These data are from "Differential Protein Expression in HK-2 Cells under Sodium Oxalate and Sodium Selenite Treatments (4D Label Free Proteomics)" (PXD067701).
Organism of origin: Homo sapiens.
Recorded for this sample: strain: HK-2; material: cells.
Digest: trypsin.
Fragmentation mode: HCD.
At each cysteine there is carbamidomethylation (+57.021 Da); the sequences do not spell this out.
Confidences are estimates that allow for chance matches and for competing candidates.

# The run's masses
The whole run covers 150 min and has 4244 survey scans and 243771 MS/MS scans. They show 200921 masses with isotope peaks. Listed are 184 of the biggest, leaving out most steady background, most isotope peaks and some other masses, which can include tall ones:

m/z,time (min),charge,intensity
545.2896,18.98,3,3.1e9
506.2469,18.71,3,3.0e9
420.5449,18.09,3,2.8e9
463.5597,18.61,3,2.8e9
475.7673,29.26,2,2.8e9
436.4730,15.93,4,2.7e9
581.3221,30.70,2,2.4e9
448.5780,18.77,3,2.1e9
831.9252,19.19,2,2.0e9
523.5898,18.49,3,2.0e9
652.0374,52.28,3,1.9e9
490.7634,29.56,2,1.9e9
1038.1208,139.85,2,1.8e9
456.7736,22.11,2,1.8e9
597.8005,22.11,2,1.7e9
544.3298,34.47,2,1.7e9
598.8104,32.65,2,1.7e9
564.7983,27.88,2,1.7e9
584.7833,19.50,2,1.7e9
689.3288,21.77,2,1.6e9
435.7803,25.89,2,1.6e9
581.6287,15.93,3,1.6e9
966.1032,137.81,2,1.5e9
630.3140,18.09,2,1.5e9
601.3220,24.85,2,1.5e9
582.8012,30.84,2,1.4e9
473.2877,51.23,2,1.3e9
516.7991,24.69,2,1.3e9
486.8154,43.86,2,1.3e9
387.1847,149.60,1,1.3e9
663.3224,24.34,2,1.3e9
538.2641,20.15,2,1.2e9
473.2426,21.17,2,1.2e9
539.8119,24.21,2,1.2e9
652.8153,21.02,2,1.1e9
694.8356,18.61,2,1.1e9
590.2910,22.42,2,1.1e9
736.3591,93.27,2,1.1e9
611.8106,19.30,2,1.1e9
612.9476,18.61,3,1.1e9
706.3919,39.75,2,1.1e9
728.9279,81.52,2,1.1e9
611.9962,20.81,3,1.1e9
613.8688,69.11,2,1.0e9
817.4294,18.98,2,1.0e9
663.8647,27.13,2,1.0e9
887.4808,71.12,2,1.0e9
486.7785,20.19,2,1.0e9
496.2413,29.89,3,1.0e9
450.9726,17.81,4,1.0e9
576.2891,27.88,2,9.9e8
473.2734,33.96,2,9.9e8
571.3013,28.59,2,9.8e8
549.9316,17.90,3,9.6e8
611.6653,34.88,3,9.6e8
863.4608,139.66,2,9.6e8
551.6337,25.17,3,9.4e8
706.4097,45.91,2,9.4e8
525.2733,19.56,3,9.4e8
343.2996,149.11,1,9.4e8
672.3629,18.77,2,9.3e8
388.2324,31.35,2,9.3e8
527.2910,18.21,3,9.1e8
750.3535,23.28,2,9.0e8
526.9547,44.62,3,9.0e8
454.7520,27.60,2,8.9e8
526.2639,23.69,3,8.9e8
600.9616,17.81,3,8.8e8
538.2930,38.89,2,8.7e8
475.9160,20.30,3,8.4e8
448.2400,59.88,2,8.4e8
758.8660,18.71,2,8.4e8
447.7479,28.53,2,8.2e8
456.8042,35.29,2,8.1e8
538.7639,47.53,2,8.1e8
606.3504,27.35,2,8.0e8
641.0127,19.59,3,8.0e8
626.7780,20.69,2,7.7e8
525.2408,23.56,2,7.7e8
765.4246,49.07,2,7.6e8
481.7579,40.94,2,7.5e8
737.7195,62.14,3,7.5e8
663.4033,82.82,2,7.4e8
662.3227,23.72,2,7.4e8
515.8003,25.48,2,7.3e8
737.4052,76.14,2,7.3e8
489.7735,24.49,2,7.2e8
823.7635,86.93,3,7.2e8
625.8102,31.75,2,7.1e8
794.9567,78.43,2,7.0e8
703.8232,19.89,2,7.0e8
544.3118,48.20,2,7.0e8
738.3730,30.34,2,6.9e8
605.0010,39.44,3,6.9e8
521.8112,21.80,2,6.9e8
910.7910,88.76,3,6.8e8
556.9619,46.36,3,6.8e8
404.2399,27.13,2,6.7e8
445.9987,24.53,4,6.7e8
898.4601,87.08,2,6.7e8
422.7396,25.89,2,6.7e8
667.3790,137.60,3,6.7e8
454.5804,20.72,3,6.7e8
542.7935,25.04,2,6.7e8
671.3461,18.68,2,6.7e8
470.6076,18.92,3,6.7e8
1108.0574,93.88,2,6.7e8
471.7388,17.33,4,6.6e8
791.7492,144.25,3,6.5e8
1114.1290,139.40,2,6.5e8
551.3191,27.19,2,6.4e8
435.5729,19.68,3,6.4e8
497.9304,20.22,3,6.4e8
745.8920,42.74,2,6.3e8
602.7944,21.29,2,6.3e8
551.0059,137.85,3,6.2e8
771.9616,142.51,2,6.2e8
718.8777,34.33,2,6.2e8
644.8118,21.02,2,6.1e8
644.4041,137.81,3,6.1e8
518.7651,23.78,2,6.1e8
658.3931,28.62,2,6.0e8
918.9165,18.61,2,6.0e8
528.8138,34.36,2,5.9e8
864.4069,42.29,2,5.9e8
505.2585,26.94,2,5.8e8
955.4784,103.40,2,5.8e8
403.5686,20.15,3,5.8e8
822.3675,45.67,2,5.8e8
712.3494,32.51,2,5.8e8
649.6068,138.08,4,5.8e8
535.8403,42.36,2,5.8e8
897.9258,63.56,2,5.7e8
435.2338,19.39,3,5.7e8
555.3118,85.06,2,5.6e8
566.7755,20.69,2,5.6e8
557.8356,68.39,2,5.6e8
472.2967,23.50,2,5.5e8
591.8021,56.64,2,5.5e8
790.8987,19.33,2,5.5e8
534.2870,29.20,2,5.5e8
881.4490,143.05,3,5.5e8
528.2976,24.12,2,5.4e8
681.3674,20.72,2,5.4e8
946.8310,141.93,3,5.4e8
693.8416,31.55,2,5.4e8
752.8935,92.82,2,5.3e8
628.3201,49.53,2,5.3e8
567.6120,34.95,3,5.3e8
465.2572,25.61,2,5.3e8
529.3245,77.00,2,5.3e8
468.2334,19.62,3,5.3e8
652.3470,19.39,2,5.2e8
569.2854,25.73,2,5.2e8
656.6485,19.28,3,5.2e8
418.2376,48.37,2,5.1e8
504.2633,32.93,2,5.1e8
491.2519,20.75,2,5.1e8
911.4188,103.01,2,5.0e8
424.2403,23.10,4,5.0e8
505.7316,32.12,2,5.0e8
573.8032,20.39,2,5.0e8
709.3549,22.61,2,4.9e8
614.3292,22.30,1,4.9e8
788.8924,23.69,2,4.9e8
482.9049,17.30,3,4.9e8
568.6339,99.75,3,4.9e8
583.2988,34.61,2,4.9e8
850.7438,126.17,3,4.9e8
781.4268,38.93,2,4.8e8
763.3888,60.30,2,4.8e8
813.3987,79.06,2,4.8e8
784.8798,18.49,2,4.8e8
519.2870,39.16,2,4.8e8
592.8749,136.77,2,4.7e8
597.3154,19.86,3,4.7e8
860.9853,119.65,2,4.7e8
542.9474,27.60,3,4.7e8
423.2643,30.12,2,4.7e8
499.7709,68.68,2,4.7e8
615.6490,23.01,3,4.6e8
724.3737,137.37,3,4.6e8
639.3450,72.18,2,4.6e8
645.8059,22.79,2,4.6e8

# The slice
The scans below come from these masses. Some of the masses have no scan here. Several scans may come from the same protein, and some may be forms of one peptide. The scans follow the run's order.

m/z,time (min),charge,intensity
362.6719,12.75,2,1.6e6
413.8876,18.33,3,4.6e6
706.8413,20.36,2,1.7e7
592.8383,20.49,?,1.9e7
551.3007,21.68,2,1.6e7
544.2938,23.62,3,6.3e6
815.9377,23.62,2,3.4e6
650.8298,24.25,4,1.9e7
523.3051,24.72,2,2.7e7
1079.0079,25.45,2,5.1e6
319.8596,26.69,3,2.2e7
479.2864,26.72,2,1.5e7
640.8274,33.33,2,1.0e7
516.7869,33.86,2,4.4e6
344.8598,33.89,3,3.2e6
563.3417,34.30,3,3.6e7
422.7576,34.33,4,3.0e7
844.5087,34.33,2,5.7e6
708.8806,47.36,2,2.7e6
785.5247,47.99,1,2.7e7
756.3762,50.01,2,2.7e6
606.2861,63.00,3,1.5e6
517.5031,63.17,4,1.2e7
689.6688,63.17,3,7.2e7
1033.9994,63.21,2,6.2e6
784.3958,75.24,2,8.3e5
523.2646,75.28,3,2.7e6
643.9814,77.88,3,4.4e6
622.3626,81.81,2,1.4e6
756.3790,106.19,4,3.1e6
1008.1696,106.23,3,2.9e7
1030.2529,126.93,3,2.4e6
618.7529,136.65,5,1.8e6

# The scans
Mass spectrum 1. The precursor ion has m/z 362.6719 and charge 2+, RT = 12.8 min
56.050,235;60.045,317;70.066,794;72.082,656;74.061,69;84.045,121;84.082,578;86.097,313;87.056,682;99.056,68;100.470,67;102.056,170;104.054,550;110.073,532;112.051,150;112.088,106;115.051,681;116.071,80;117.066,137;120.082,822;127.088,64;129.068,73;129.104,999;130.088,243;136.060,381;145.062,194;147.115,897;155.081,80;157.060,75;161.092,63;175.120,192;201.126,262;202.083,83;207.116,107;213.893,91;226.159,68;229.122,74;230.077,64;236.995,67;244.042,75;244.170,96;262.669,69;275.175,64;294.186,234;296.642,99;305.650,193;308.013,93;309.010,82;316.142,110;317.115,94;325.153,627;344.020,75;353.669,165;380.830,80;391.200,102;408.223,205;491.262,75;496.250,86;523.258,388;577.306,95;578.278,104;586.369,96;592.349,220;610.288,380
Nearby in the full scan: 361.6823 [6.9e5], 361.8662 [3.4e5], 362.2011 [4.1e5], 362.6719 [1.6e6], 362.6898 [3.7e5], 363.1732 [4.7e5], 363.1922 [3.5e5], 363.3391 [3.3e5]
Peptide candidates: {"GGSDNFK": "95%"}
Protein: Prostaglandin E synthase 3 (PTGES3, Q15185)
Matched peaks:
129.104 y_1-H2O
147.115 y_1
120.082 immonium F
87.056 a_2
115.051 b_2
325.153 y_6-H2O(2+)
84.082 immonium K-NH3
523.258 y_4
610.288 y_5
60.045 immonium S
130.088 y_1-NH3
294.186 y_2
408.223 y_3
305.650 y_5(2+)
353.669 parent-H2O(2+)
391.200 y_3-NH3
296.642 y_5-H2O(2+)
317.115 b_4
202.083 b_3

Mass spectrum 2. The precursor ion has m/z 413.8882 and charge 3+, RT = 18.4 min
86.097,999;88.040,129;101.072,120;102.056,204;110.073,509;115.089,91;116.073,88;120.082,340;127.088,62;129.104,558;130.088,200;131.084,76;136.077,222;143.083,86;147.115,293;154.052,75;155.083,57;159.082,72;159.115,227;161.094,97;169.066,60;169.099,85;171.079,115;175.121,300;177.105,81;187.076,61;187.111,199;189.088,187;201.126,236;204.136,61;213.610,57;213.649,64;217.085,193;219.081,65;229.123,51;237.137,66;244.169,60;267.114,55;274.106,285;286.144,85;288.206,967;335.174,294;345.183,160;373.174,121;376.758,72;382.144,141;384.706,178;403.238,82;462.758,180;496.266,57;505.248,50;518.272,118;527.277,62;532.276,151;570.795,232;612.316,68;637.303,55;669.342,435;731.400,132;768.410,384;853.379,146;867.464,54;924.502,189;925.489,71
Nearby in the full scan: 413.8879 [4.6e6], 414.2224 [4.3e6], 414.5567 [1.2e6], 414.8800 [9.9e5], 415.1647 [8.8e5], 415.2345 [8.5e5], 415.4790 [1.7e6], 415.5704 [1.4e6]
Peptide candidates: {"VSEGVVHEDLR": "99%"}
Protein: Nucleolar protein 56 (NOP56, O00567)
Matched peaks:
86.097 immonium L/I
288.206 y_2
110.073 immonium H
669.342 y_5
768.410 y_6
175.121 y_1
335.174 y_5(2+)
274.106 internal SEG
201.126 internal DL-CO
570.795 y_10(2+)
159.115 a_2
102.056 immonium E
187.111 b_2
217.085 internal SE
924.502 y_8
189.088 internal SE-CO
462.758 y_8(2+)
384.706 y_6(2+)
345.183 a_4
532.276 y_4
88.040 immonium D
373.174 b_4
518.272 y_9-H2O(2+)
169.099 b_2-H2O
286.144 internal EGV
403.238 y_3
237.137 internal VH
527.277 y_9(2+)
267.114 internal HE
867.464 y_7
229.123 internal DL

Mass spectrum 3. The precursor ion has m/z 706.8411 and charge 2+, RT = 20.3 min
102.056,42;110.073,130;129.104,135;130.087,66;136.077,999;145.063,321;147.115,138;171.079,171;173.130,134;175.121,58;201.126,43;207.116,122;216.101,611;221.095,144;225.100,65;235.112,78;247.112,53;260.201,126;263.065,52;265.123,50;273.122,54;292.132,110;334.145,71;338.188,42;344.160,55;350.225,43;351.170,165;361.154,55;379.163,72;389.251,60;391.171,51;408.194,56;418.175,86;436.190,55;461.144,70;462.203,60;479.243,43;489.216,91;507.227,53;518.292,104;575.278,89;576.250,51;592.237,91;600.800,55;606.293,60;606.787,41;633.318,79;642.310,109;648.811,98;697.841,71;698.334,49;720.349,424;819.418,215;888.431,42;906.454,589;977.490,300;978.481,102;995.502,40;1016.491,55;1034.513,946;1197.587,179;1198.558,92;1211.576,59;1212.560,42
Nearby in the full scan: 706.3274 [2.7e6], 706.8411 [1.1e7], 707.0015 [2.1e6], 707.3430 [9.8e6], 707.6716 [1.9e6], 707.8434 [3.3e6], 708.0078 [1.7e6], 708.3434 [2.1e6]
Peptide candidates: {"SGAYGASVSDEELK": "99%"}
Protein: MICOS complex subunit MIC19 (CHCHD3, Q9NX63)
Matched peaks:
136.077 immonium Y
1034.513 y_10
216.101 b_3
906.454 y_8
720.349 y_6
145.063 b_2
977.490 y_9
819.418 y_7
1197.587 y_11
351.170 a_4
221.095 internal YG
147.115 y_1
129.104 y_1-H2O
260.201 y_2
207.116 internal AY-CO
292.132 internal GAY
518.292 y_4
489.216 b_6-H2O
418.175 b_5-H2O
633.318 y_5
235.112 internal AY
379.163 b_4
697.841 parent-H2O(2+)
130.087 y_1-NH3
408.194 a_5
436.190 b_5
1016.491 y_10-H2O
361.154 b_4-H2O
507.227 b_6
576.250 b_7-H2O
698.334 parent-NH3(2+)
102.056 immonium E

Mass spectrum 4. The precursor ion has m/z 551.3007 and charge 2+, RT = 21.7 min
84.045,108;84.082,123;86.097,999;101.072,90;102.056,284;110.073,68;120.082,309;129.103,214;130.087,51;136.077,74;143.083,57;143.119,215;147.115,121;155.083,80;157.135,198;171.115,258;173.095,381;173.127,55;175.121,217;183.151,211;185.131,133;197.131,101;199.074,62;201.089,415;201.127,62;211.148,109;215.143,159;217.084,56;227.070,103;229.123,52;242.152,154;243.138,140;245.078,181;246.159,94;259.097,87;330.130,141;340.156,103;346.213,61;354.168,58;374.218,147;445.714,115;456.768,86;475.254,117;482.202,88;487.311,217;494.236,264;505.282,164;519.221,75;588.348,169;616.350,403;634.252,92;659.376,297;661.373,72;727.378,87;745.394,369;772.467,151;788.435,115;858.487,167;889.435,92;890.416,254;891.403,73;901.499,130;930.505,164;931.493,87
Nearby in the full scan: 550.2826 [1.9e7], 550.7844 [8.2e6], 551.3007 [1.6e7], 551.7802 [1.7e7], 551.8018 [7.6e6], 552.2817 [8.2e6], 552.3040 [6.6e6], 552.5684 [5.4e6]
Peptide candidates: {"AEELALEQAK": "99%"}
Protein: MICOS complex subunit MIC19 (CHCHD3, Q9NX63)
Matched peaks:
86.097 immonium L/I
201.089 b_2
173.095 a_2
659.376 y_6
102.056 immonium E
129.103 y_1-H2O
588.348 y_5
772.467 y_7
330.130 b_3
901.499 y_8
84.082 immonium K-NH3
147.115 y_1
475.254 y_4
84.045 immonium E-H2O
101.072 immonium Q
201.127 y_2-NH3
346.213 y_3
130.087 y_1-NH3

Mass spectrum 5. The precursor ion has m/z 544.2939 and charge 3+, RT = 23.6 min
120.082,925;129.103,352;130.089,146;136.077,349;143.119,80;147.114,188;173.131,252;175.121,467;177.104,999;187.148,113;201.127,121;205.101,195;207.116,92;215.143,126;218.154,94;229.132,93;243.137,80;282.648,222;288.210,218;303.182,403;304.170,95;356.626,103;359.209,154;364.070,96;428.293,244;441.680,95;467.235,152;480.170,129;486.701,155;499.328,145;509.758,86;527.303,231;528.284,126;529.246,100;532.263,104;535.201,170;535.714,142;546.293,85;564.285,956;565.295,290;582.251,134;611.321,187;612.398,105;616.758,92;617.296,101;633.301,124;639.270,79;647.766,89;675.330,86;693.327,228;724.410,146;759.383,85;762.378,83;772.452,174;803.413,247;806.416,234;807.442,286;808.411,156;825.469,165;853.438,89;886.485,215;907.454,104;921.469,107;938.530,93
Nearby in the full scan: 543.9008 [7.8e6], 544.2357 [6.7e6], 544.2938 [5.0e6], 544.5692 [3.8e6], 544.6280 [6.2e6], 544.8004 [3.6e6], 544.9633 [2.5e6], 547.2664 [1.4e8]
Peptide candidates: {"KPQEQLTLEPYER": "99%"}
Protein: rRNA 2'-O-methyltransferase fibrillarin (FBL, P22087) (or a close relative)
Matched peaks:
564.285 y_4
175.121 y_1
136.077 immonium Y
807.442 b_7-H2O
806.416 y_6
693.327 y_5
282.648 y_4(2+)
611.321 b_5
825.469 b_7
808.411 b_7-NH3
467.235 y_3
724.410 b_6
907.454 y_7
304.170 y_2
938.530 b_8
675.330 y_5-H2O

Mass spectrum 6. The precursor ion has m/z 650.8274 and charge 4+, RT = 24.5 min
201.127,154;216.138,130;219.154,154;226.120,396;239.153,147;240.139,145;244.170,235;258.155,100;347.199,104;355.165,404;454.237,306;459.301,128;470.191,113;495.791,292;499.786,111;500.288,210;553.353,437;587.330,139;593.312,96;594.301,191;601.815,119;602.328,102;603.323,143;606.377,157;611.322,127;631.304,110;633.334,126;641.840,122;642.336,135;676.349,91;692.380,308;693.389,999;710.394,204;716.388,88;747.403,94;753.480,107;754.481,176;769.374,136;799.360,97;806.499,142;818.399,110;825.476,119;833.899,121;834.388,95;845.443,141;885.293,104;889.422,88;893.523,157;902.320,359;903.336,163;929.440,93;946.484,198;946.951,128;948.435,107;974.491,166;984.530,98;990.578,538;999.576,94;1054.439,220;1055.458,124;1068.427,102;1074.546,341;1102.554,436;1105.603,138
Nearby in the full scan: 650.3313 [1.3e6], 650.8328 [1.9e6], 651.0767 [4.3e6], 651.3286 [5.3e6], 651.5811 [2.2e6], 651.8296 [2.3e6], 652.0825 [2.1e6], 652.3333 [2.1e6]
Peptide candidates: {"QKPQEVPQENGMEDPSISFSKPK": "90%"}
Protein: Nucleolar protein 56 (NOP56, O00567)
Matched peaks:
990.578 y_9
355.165 internal PQE
692.380 b_6-H2O
454.237 internal PQEV
495.791 y_9(2+)
244.170 y_2
710.394 b_6
594.301 b_5-NH3
893.523 y_8
606.377 y_5
239.153 b_2-H2O
240.139 b_2-NH3
806.499 y_7
1105.603 y_10
459.301 y_4
611.322 b_5
347.199 y_6(2+)
593.312 b_5-H2O

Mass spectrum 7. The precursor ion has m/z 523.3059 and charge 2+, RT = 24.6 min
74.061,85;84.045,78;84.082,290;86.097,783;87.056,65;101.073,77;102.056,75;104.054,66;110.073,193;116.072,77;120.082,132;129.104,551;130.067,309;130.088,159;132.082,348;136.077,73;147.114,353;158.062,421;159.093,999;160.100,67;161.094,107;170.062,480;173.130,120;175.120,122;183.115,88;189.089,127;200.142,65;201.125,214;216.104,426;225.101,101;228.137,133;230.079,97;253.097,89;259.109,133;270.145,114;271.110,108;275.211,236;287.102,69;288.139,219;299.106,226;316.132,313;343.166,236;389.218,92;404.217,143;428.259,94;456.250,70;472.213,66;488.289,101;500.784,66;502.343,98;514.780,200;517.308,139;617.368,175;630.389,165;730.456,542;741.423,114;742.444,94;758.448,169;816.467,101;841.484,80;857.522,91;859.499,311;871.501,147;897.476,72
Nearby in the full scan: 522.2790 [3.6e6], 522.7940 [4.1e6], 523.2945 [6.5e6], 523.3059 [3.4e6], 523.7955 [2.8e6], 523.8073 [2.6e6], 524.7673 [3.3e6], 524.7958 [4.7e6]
Peptide candidates: {"STVQILGAEK": "99%"}
Protein: Nucleolar protein 56 (NOP56, O00567) (or a close relative)
Matched peaks:
86.097 immonium L/I
129.104 y_1-H2O
147.114 y_1
84.082 immonium K-NH3
758.448 y_7
630.389 y_6
130.088 y_1-NH3
404.217 y_4
517.308 y_5
189.089 b_2
270.145 b_3-H2O
741.423 y_7-NH3
161.094 a_2
857.522 y_8
74.061 immonium T
84.045 immonium E-H2O
101.073 immonium Q
102.056 immonium E

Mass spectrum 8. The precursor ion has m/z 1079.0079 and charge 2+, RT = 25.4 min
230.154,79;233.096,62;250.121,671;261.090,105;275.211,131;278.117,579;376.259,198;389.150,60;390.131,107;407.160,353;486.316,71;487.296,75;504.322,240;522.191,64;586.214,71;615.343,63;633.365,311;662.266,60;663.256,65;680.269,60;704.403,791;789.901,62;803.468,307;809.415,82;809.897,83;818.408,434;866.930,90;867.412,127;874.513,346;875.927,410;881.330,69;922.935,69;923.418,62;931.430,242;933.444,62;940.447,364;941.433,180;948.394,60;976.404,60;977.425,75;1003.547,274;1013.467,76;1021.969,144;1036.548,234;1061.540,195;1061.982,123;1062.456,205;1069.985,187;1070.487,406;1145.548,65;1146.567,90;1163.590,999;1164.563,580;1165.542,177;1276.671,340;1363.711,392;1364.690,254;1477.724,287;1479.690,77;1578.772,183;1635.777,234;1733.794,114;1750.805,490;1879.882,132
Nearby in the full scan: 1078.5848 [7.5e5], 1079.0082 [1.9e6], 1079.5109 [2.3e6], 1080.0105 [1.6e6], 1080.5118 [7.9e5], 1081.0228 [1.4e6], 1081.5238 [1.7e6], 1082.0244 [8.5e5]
Peptide candidates: unknown

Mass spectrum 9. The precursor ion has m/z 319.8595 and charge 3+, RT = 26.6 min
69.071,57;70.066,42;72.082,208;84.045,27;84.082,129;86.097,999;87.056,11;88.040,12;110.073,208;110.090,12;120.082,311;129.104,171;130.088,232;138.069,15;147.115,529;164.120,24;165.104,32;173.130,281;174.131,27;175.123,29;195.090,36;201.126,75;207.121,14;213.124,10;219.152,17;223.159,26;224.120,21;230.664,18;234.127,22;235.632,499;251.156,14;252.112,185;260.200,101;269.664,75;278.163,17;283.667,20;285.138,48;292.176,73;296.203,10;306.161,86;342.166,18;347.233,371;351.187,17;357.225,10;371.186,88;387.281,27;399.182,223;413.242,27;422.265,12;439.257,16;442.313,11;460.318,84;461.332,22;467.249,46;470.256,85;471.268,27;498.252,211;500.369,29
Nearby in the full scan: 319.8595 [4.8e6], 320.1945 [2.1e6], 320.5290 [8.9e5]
Peptide candidates: {"GGHFVISIK": "99%"}
Protein: rRNA 2'-O-methyltransferase fibrillarin (FBL, P22087)
Matched peaks:
86.097 immonium L/I
147.115 y_1
347.233 y_3
120.082 immonium F
173.130 internal IS-CO
130.088 y_1-NH3
399.182 b_4
498.252 b_5
72.082 immonium V
110.073 immonium H
252.112 b_3
129.104 y_1-H2O
84.082 immonium K-NH3
260.200 y_2
371.186 a_4
470.256 a_5
460.318 y_4
201.126 internal IS
285.138 internal HF
195.090 internal GH
224.120 a_3
230.664 y_4(2+)
422.265 y_7(2+)
87.056 a_2

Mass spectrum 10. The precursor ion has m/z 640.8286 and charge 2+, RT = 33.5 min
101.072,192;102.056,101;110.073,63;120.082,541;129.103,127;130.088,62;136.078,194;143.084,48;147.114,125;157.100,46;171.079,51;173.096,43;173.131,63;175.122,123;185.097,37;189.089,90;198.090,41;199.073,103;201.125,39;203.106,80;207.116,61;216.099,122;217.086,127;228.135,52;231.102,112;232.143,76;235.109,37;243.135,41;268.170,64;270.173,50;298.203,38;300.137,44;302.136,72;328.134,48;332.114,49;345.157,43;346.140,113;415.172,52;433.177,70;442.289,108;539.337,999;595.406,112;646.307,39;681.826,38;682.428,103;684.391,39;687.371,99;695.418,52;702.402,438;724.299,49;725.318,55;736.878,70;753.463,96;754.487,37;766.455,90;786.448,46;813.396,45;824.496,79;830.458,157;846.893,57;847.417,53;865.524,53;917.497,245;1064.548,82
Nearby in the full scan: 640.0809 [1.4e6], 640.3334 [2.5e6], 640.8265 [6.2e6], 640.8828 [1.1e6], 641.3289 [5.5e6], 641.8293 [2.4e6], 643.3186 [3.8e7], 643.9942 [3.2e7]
Peptide candidates: {"ESFSQYPPLGR": "99%"}
Protein: Elongation factor 1-alpha 2 (EEF1A2, Q05639)
Matched peaks:
539.337 y_5
120.082 immonium F
702.402 y_6
917.497 y_8
136.078 immonium Y
101.072 immonium Q
830.458 y_7
217.086 b_2
175.122 y_1
216.099 internal SQ
346.140 b_3-H2O
442.289 y_4
199.073 b_2-H2O
102.056 a_1
189.089 a_2
1064.548 y_9
232.143 y_2
433.177 b_4-H2O
268.170 internal PLG
207.116 internal SF-CO
270.173 y_5(2+)
724.299 b_6-H2O
198.090 internal SQ-H2O
235.109 internal SF

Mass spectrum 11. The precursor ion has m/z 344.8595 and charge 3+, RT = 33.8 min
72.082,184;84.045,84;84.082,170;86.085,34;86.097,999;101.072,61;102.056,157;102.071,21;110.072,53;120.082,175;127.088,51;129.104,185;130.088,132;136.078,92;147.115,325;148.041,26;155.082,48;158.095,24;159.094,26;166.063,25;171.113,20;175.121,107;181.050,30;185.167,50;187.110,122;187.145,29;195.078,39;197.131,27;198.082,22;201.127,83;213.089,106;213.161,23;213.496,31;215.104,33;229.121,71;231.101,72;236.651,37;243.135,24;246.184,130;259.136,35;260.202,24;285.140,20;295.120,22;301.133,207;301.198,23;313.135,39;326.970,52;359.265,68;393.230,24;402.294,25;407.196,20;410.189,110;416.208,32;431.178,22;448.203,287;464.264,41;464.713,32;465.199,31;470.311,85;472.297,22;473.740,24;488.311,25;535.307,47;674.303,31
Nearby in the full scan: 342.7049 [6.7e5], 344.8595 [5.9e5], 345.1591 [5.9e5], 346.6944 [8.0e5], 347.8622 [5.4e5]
Peptide candidates: {"YHFPELVK": "99%"}
Protein: Nucleolar protein 56 (NOP56, O00567)
Matched peaks:
86.097 immonium L/I
147.115 y_1
448.203 b_3
301.133 b_2
129.104 y_1-H2O
72.082 immonium V
120.082 immonium F
84.082 immonium K-NH3
102.056 immonium E
130.088 y_1-NH3
246.184 y_2
136.078 immonium Y
84.045 immonium E-H2O
110.072 immonium H
185.167 internal LV-CO
674.303 b_5
488.311 y_4
243.135 internal EL
213.161 internal LV
285.140 internal HF

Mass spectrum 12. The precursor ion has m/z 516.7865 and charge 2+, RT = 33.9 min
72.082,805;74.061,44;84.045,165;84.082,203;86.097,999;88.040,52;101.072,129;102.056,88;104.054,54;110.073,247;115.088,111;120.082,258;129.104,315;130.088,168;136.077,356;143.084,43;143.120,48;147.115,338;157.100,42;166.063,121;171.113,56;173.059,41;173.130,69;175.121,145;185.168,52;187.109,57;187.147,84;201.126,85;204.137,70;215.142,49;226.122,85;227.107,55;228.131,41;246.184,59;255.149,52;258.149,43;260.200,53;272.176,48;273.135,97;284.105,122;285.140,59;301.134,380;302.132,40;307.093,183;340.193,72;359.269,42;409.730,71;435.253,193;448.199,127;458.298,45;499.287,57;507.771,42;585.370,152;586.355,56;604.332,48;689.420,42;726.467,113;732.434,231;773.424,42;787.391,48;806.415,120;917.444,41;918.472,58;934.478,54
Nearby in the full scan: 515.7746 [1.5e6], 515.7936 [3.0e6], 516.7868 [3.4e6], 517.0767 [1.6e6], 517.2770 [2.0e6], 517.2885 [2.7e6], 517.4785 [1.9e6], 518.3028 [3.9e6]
Same neutral mass as scan 11, at another charge and at about the same time. The peaks in common include that scan's b_2, b_3, y_1 and y_2.
Peptide candidates: {"YHFPELVK": "99%"}
Protein: Nucleolar protein 56 (NOP56, O00567)
Matched peaks:
86.097 immonium L/I
72.082 immonium V
301.134 b_2
136.077 immonium Y
147.115 y_1
129.104 y_1-H2O
120.082 immonium F
110.073 immonium H
732.434 y_6
84.082 immonium K-NH3
435.253 y_7(2+)
130.088 y_1-NH3
84.045 immonium E-H2O
585.370 y_5
448.199 b_3
273.135 a_2
102.056 immonium E
340.193 internal PEL
246.184 y_2
285.140 internal HF
227.107 internal PE
787.391 b_6
359.269 y_3
507.771 parent-H2O(2+)

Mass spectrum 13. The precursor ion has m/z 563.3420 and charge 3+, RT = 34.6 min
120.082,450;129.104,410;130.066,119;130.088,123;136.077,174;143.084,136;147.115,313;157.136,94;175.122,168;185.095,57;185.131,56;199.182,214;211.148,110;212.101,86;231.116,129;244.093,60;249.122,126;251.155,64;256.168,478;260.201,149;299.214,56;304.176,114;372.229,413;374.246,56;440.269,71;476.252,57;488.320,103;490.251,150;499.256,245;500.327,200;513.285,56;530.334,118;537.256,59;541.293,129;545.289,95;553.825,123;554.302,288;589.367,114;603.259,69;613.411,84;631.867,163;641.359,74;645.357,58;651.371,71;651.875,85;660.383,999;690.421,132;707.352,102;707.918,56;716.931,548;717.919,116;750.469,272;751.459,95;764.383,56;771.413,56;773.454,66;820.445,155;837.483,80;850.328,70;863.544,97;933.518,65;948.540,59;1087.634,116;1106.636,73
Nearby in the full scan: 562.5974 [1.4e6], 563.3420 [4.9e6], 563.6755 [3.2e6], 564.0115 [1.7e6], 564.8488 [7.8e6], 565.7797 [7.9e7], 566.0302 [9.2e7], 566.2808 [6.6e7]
Peptide candidates: {"AAILGGVDQIHIKPGAK": "99%"}
Protein: rRNA 2'-O-methyltransferase fibrillarin (FBL, P22087)
Matched peaks:
660.383 y_13(2+)
716.931 y_14(2+)
256.168 b_3
372.229 y_4
129.104 y_1-H2O
147.115 y_1
750.469 y_7
500.327 y_5
631.867 y_12(2+)
143.084 b_2
553.825 y_10(2+)
130.088 y_1-NH3
863.544 y_8
157.136 internal AI-CO
651.875 y_13-NH3(2+)
613.411 y_6
1106.636 y_10
651.371 y_13-H2O(2+)
773.454 y_15(2+)
251.155 internal IH
707.918 y_14-H2O(2+)
185.131 internal AI

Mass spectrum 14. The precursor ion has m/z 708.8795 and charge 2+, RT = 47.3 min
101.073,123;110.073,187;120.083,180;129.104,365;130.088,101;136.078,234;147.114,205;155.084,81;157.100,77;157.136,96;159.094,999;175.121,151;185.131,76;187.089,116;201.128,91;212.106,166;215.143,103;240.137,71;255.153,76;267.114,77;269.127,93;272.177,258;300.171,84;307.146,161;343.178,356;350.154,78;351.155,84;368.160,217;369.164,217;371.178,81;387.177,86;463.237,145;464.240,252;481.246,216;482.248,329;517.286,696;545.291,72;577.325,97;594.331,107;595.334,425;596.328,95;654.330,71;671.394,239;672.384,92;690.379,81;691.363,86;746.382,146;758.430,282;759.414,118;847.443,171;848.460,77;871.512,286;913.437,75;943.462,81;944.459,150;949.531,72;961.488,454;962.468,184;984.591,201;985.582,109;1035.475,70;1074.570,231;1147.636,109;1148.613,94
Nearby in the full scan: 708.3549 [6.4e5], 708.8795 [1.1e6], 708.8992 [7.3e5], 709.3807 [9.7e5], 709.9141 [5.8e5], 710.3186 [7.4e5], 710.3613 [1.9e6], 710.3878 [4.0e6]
Peptide candidates: {"GVWLNTTQPLCK": "99%"}
Protein: Methyl-CpG-binding domain protein 3 (MBD3, O95983)
Matched peaks:
159.094 immonium W
517.286 y_4
961.488 y_8
129.104 a_2
343.178 b_3
1074.570 y_9
481.246 y_8(2+)
147.114 y_1
847.443 y_7
307.146 y_2
944.459 y_8-NH3
101.073 immonium Q
130.088 y_1-NH3
371.178 internal PLC
157.100 b_2
654.330 b_6-NH3

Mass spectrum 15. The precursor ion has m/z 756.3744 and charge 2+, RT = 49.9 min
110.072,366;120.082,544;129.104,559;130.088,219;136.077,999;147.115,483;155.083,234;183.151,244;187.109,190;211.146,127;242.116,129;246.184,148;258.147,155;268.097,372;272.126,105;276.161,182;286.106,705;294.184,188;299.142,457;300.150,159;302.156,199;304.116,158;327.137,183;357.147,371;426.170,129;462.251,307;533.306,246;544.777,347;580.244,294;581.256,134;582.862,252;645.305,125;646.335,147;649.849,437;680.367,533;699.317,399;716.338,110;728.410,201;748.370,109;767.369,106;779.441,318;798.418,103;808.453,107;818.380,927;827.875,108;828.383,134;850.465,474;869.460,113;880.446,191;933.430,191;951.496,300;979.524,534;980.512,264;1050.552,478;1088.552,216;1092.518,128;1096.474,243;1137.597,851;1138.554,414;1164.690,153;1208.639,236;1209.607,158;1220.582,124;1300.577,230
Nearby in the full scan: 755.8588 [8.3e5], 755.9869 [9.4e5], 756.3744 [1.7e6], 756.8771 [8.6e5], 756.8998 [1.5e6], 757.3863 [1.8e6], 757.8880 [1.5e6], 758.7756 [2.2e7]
Peptide candidates: {"DSTASAEAVFASEVK": "99%"}
Protein: rRNA 2'-O-methyltransferase fibrillarin (FBL, P22087)
Matched peaks:
1137.597 y_11
286.106 b_3-H2O
129.104 y_1-H2O
120.082 immonium F
979.524 y_9
680.367 y_6
147.115 y_1
1050.552 y_10
850.465 y_8
357.147 b_4-H2O
779.441 y_7
462.251 y_4
533.306 y_5
1208.639 y_12
130.088 y_1-NH3
304.116 b_3
246.184 y_2
646.335 y_13-H2O(2+)
272.126 internal AEA

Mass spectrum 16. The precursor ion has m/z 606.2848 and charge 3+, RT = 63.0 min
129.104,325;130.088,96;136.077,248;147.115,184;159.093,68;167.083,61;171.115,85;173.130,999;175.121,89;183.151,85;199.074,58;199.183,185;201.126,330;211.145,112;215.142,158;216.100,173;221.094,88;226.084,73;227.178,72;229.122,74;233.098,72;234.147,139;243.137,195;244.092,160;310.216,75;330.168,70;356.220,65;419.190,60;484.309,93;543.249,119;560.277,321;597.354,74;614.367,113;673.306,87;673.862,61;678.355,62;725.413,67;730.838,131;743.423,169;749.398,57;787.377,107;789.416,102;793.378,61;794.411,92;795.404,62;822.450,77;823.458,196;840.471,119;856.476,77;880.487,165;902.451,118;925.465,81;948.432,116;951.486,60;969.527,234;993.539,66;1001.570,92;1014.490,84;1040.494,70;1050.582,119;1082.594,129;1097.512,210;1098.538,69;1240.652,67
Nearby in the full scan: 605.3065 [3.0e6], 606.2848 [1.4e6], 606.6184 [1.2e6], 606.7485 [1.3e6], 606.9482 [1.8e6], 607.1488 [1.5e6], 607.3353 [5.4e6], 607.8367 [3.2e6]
Peptide candidates: {"NEIDLFHCIDPNDSK": "90%"}
Protein: Prostaglandin E synthase 3 (PTGES3, Q15185)
Matched peaks:
129.104 y_1-H2O
560.277 y_5
147.115 y_1
216.100 a_2
244.092 b_2
234.147 y_2
730.838 y_12(2+)
543.249 y_5-NH3
948.432 y_8
787.377 y_13(2+)
130.088 y_1-NH3
673.306 y_11(2+)
226.084 b_2-H2O

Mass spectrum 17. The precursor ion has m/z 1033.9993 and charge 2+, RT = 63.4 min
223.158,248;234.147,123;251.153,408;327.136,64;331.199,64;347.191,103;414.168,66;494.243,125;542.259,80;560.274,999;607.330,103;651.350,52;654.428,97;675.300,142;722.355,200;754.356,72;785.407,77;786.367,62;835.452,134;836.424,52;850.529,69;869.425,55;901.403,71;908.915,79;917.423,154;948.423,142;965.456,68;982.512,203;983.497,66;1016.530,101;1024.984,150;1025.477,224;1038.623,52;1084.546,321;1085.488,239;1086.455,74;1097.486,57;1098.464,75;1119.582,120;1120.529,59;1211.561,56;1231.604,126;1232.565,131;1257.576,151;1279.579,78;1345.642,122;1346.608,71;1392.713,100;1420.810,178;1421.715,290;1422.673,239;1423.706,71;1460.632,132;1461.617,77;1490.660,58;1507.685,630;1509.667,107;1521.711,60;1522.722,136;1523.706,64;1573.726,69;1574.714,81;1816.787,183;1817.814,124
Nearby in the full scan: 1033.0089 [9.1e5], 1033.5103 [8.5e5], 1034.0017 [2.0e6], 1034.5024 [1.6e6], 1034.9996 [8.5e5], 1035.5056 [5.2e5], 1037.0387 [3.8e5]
Against scan 16, the neutral mass is about 250.15 Da heavier. Recurring here: that scan's y_2, y_5 and y_8. Moved by the same mass: that scan's b_2 to 494.243 (b_4 here).
Peptide candidates: {"HLNEIDLFHCIDPNDSK": "99%"}
Protein: Prostaglandin E synthase 3 (PTGES3, Q15185)
Matched peaks:
560.274 y_5
1507.685 b_12
251.153 b_2
223.158 a_2
1085.488 y_9
1025.477 parent-NH3(2+)
982.512 b_8
722.355 b_6
1816.787 y_15
917.423 b_15(2+)
1024.984 parent-H2O(2+)
948.423 y_8
675.300 y_6
835.452 b_7
1460.632 y_12
1232.565 y_10
494.243 b_4
234.147 y_2
1345.642 y_11
1119.582 b_9
607.330 b_5
347.191 b_3-H2O
1392.713 b_11
542.259 y_5-H2O
908.915 y_15(2+)
1279.579 b_10
754.356 b_12(2+)
1573.726 y_13
965.456 y_16(2+)
414.168 internal PNDS
327.136 internal DPN
1490.660 b_12-NH3

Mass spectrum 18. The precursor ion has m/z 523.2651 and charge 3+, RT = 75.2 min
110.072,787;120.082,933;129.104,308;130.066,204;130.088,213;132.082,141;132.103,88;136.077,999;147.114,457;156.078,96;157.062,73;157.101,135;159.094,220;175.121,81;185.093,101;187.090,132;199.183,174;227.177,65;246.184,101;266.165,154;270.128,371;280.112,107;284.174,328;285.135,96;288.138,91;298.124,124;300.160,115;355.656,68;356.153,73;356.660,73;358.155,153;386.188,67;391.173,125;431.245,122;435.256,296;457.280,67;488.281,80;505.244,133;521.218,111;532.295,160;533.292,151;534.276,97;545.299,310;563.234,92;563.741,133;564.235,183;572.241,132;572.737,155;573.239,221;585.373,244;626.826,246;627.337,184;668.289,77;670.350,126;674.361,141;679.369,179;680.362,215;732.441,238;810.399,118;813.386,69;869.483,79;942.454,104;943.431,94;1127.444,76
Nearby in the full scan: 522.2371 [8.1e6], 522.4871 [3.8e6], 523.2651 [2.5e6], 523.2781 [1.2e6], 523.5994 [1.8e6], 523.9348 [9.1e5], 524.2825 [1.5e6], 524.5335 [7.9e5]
Compared with scan 12, the neutral mass is about 535.22 Da heavier. Shared peaks include that scan's y_1, y_2, y_5, y_6 and y_7(2+).
Peptide candidates: {"EWYGYHFPELVK": "99%"}
Protein: Nucleolar protein 56 (NOP56, O00567)
Matched peaks:
136.077 immonium Y
120.082 immonium F
110.072 immonium H
147.114 y_1
284.174 y_5-H2O(2+)
545.299 y_9(2+)
129.104 y_1-H2O
435.256 y_7(2+)
626.826 y_10(2+)
585.373 y_5
732.441 y_6
159.094 immonium W
130.088 y_1-NH3
358.155 internal GYH
298.124 b_2-H2O
521.218 internal YGYH
246.184 y_2
285.135 internal HF
288.138 a_2
869.483 y_7

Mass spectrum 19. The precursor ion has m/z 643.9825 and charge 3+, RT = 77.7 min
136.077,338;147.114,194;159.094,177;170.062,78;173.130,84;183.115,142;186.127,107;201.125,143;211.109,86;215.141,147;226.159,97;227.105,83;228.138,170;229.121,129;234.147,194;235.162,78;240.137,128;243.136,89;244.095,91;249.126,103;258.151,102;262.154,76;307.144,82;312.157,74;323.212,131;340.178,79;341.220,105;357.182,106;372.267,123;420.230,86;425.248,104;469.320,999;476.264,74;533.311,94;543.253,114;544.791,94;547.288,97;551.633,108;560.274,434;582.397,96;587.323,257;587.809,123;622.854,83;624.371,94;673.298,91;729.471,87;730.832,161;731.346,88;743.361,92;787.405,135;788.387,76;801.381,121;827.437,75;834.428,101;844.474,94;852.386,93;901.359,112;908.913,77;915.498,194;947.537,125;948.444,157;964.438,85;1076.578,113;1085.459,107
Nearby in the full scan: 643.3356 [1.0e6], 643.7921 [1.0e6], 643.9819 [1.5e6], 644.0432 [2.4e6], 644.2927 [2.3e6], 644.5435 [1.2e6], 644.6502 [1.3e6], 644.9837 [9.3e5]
Compared with scan 16, the neutral mass is about 113.09 Da heavier. Recurring here: that scan's y_1, y_2, y_5 and y_12(2+). Shifted by that mass: scan 16's b_2 to 357.182 (b_3 here).
Peptide candidates: {"LNEIDLFHCIDPNDSK": "99%"}
Protein: Prostaglandin E synthase 3 (PTGES3, Q15185)
Matched peaks:
560.274 y_5
147.114 y_1
234.147 y_2
228.138 b_2
730.832 y_12(2+)
543.253 y_9(2+)
1085.459 y_9
357.182 b_3
211.109 b_2-NH3
908.913 y_15(2+)
788.387 y_7
827.437 b_7-H2O

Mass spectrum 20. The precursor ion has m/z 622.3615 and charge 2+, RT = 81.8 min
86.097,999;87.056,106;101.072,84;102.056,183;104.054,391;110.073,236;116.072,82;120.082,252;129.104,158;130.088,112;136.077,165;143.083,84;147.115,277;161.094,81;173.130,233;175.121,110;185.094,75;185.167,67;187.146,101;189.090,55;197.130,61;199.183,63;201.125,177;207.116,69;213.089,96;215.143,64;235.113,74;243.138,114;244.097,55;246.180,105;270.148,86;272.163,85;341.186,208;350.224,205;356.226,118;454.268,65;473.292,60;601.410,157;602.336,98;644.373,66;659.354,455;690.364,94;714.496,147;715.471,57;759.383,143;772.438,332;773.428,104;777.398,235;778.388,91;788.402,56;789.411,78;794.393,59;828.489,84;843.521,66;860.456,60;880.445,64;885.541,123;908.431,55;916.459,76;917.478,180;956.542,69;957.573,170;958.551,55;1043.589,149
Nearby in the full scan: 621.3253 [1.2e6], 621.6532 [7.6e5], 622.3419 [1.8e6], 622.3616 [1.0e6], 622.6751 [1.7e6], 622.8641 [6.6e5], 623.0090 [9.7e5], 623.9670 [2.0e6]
Peptide candidates: {"SLSALIGEAVGAR": "99%"}
Protein: Nucleolar protein 56 (NOP56, O00567)
Matched peaks:
86.097 immonium L/I
659.354 y_7
772.438 y_8
173.130 a_2
341.186 b_4-H2O
102.056 immonium E
201.125 b_2
1043.589 y_11
885.541 y_9
175.121 y_1
602.336 y_6
270.148 b_3-H2O
272.163 internal LSA
956.542 y_10
454.268 b_5-H2O
473.292 y_5

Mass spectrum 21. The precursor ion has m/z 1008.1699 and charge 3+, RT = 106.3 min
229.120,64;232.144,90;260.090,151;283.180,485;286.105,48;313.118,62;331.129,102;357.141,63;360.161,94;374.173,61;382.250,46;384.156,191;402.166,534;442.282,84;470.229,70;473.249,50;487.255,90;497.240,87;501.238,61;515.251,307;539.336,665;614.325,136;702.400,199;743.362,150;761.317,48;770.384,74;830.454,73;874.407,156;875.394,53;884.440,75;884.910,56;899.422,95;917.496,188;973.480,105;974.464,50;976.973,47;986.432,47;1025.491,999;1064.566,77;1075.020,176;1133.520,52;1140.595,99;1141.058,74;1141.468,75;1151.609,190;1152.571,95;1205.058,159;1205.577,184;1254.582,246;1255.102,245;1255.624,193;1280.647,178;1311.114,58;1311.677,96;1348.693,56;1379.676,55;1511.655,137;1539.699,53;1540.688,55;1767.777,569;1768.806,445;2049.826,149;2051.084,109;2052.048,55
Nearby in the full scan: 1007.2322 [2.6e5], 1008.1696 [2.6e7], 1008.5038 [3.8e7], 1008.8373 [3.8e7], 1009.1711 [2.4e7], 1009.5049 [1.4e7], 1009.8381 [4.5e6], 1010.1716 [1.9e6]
Compared with scan 10, the neutral mass is about 1741.85 Da heavier. Shared peaks include scan 10's y_2, y_4, y_5, y_6, y_7, y_8 and y_9.
Peptide candidates: {"SGDAAIVEMVPGKPMCVESFSQYPPLGR": "99%"}
Protein: Elongation factor 1-alpha 2 (EEF1A2, Q05639)
Matched peaks:
1025.491 y_18(2+)
539.336 y_5
402.166 b_5
283.180 internal PGK
515.251 b_6
702.400 y_6
1255.624 b_13
384.156 b_5-H2O
1151.609 y_10
917.496 y_8
1280.647 y_11
1075.020 y_19(2+)
1205.058 y_21(2+)
874.407 b_9
260.090 b_3
743.362 b_8
614.325 b_7
973.480 b_10
331.129 b_4
360.161 internal VEM
232.144 y_2
487.255 a_6
497.240 b_6-H2O
442.282 y_4
1064.566 y_9
770.384 y_13(2+)
830.454 y_7
229.120 internal VE
313.118 b_4-H2O
374.173 a_5
473.249 internal IVEM
976.973 y_17(2+)
382.250 internal VPGK

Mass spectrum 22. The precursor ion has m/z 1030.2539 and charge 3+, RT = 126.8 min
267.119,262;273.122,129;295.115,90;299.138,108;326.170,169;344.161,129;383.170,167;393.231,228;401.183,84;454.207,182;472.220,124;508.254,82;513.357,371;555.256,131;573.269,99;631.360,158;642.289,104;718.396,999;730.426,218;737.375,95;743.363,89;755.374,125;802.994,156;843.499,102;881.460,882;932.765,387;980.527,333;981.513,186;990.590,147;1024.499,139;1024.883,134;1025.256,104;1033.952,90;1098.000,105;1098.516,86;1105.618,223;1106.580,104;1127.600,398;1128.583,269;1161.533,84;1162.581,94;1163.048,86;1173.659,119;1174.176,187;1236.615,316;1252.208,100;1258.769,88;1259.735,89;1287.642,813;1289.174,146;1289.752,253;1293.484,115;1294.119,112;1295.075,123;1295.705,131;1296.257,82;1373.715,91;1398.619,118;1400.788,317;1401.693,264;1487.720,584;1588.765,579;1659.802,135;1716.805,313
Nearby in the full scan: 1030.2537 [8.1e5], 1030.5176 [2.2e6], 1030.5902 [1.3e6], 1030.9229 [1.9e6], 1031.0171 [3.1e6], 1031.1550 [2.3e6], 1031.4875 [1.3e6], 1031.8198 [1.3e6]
Peptide candidates: {"KEGNASGVSLLEALDTILPPTRPTDKPLR": "60%"}
Protein: Elongation factor 1-alpha 2 (EEF1A2, Q05639), if the peptide is right
Matched peaks:
513.357 y_4
802.994 y_14(2+)
1173.659 y_21(2+)
1259.735 y_11-H2O
743.363 b_8

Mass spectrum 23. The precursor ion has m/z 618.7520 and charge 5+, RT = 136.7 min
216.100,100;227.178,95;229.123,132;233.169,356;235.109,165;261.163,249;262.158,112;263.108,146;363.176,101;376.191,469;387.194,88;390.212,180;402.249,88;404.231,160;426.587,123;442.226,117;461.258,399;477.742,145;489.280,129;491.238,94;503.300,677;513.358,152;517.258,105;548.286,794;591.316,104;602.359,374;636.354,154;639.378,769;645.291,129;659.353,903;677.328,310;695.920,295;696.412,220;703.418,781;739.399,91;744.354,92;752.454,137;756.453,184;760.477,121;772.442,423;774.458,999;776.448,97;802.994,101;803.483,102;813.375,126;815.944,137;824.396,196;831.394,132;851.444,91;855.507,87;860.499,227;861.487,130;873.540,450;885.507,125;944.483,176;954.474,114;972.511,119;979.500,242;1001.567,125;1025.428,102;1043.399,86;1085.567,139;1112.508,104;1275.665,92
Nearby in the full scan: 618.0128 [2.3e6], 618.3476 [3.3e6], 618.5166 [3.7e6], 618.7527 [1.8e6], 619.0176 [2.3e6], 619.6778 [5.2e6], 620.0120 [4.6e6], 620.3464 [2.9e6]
Peptide candidates: {"KEGN(deam)ASGVSLLEALDTILPPTRPTDKPLR": "80%"}
Protein: Elongation factor 1-alpha 2 (EEF1A2, Q05639), if the peptide is right
Matched peaks:
639.378 y_11(2+)
695.920 y_12(2+)
860.499 y_15(2+)
944.483 b_10
513.358 y_4
752.454 y_13(2+)
831.394 b_9
645.291 b_7
813.375 b_9-H2O
426.587 y_11(3+)
802.994 y_14(2+)
744.354 b_8

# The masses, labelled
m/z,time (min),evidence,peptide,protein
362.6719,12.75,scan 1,GGSDNFK,PTGES3
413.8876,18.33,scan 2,VSEGVVHEDLR,NOP56
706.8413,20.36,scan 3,SGAYGASVSDEELK,CHCHD3
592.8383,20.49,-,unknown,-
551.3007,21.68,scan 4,AEELALEQAK,CHCHD3
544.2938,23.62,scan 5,KPQEQLTLEPYER,FBL (or a close relative)
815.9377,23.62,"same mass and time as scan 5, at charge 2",KPQEQLTLEPYER,FBL (or a close relative)
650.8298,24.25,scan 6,QKPQEVPQENGMEDPSISFSKPK,NOP56
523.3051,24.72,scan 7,STVQILGAEK,NOP56 (or a close relative)
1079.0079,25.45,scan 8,unknown,-
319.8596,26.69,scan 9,GGHFVISIK,FBL
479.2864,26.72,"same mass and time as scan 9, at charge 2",GGHFVISIK,FBL
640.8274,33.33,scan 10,ESFSQYPPLGR,EEF1A2
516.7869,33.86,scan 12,YHFPELVK,NOP56
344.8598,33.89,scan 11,YHFPELVK,NOP56
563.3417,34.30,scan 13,AAILGGVDQIHIKPGAK,FBL
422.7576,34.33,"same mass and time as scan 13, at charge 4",AAILGGVDQIHIKPGAK,FBL
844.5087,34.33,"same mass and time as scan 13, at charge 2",AAILGGVDQIHIKPGAK,FBL
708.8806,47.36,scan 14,GVWLNTTQPLCK,MBD3
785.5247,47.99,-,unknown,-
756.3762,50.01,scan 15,DSTASAEAVFASEVK,FBL
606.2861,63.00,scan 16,NEIDLFHCIDPNDSK,PTGES3
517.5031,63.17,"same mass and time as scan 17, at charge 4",HLNEIDLFHCIDPNDSK,PTGES3
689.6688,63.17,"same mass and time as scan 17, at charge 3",HLNEIDLFHCIDPNDSK,PTGES3
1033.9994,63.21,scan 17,HLNEIDLFHCIDPNDSK,PTGES3
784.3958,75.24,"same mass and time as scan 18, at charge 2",EWYGYHFPELVK,NOP56
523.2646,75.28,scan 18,EWYGYHFPELVK,NOP56
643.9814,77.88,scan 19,LNEIDLFHCIDPNDSK,PTGES3
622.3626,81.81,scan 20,SLSALIGEAVGAR,NOP56
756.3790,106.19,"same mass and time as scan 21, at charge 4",SGDAAIVEMVPGKPMCVESFSQYPPLGR,EEF1A2
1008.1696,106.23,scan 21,SGDAAIVEMVPGKPMCVESFSQYPPLGR,EEF1A2
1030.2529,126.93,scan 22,KEGNASGVSLLEALDTILPPTRPTDKPLR (uncertain),"EEF1A2, if the peptide is right"
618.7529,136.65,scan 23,KEGN(deam)ASGVSLLEALDTILPPTRPTDKPLR (uncertain),"EEF1A2, if the peptide is right"

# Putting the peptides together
- Scans 1, 16, 17 and 19: 4 peptides of Prostaglandin E synthase 3 (PTGES3, Q15185). These scans cover residues 42-65 of its 160 residues.
- Scans 2, 6, 7, 11, 12, 18 and 20: 6 peptides of Nucleolar protein 56 (NOP56, O00567). These scans cover residues 67-77, 191-202, 295-307, 324-333 and 485-507 of its 594 residues. 1 of the peptides could also come from a close relative.
- Scans 3 and 4: 2 peptides of MICOS complex subunit MIC19 (CHCHD3, Q9NX63). These scans cover residues 50-63 and 67-76 of its 227 residues.
- Scans 5, 9, 13 and 15: 4 peptides of rRNA 2'-O-methyltransferase fibrillarin (FBL, P22087). These scans cover residues 146-162, 257-265, 270-284 and 292-304 of its 321 residues. 1 of the peptides could also come from a close relative.
- Scans 10 and 21: 2 peptides of Elongation factor 1-alpha 2 (EEF1A2, Q05639). These scans cover residues 396-423 of its 463 residues. Scans 22 and 23 may belong here too.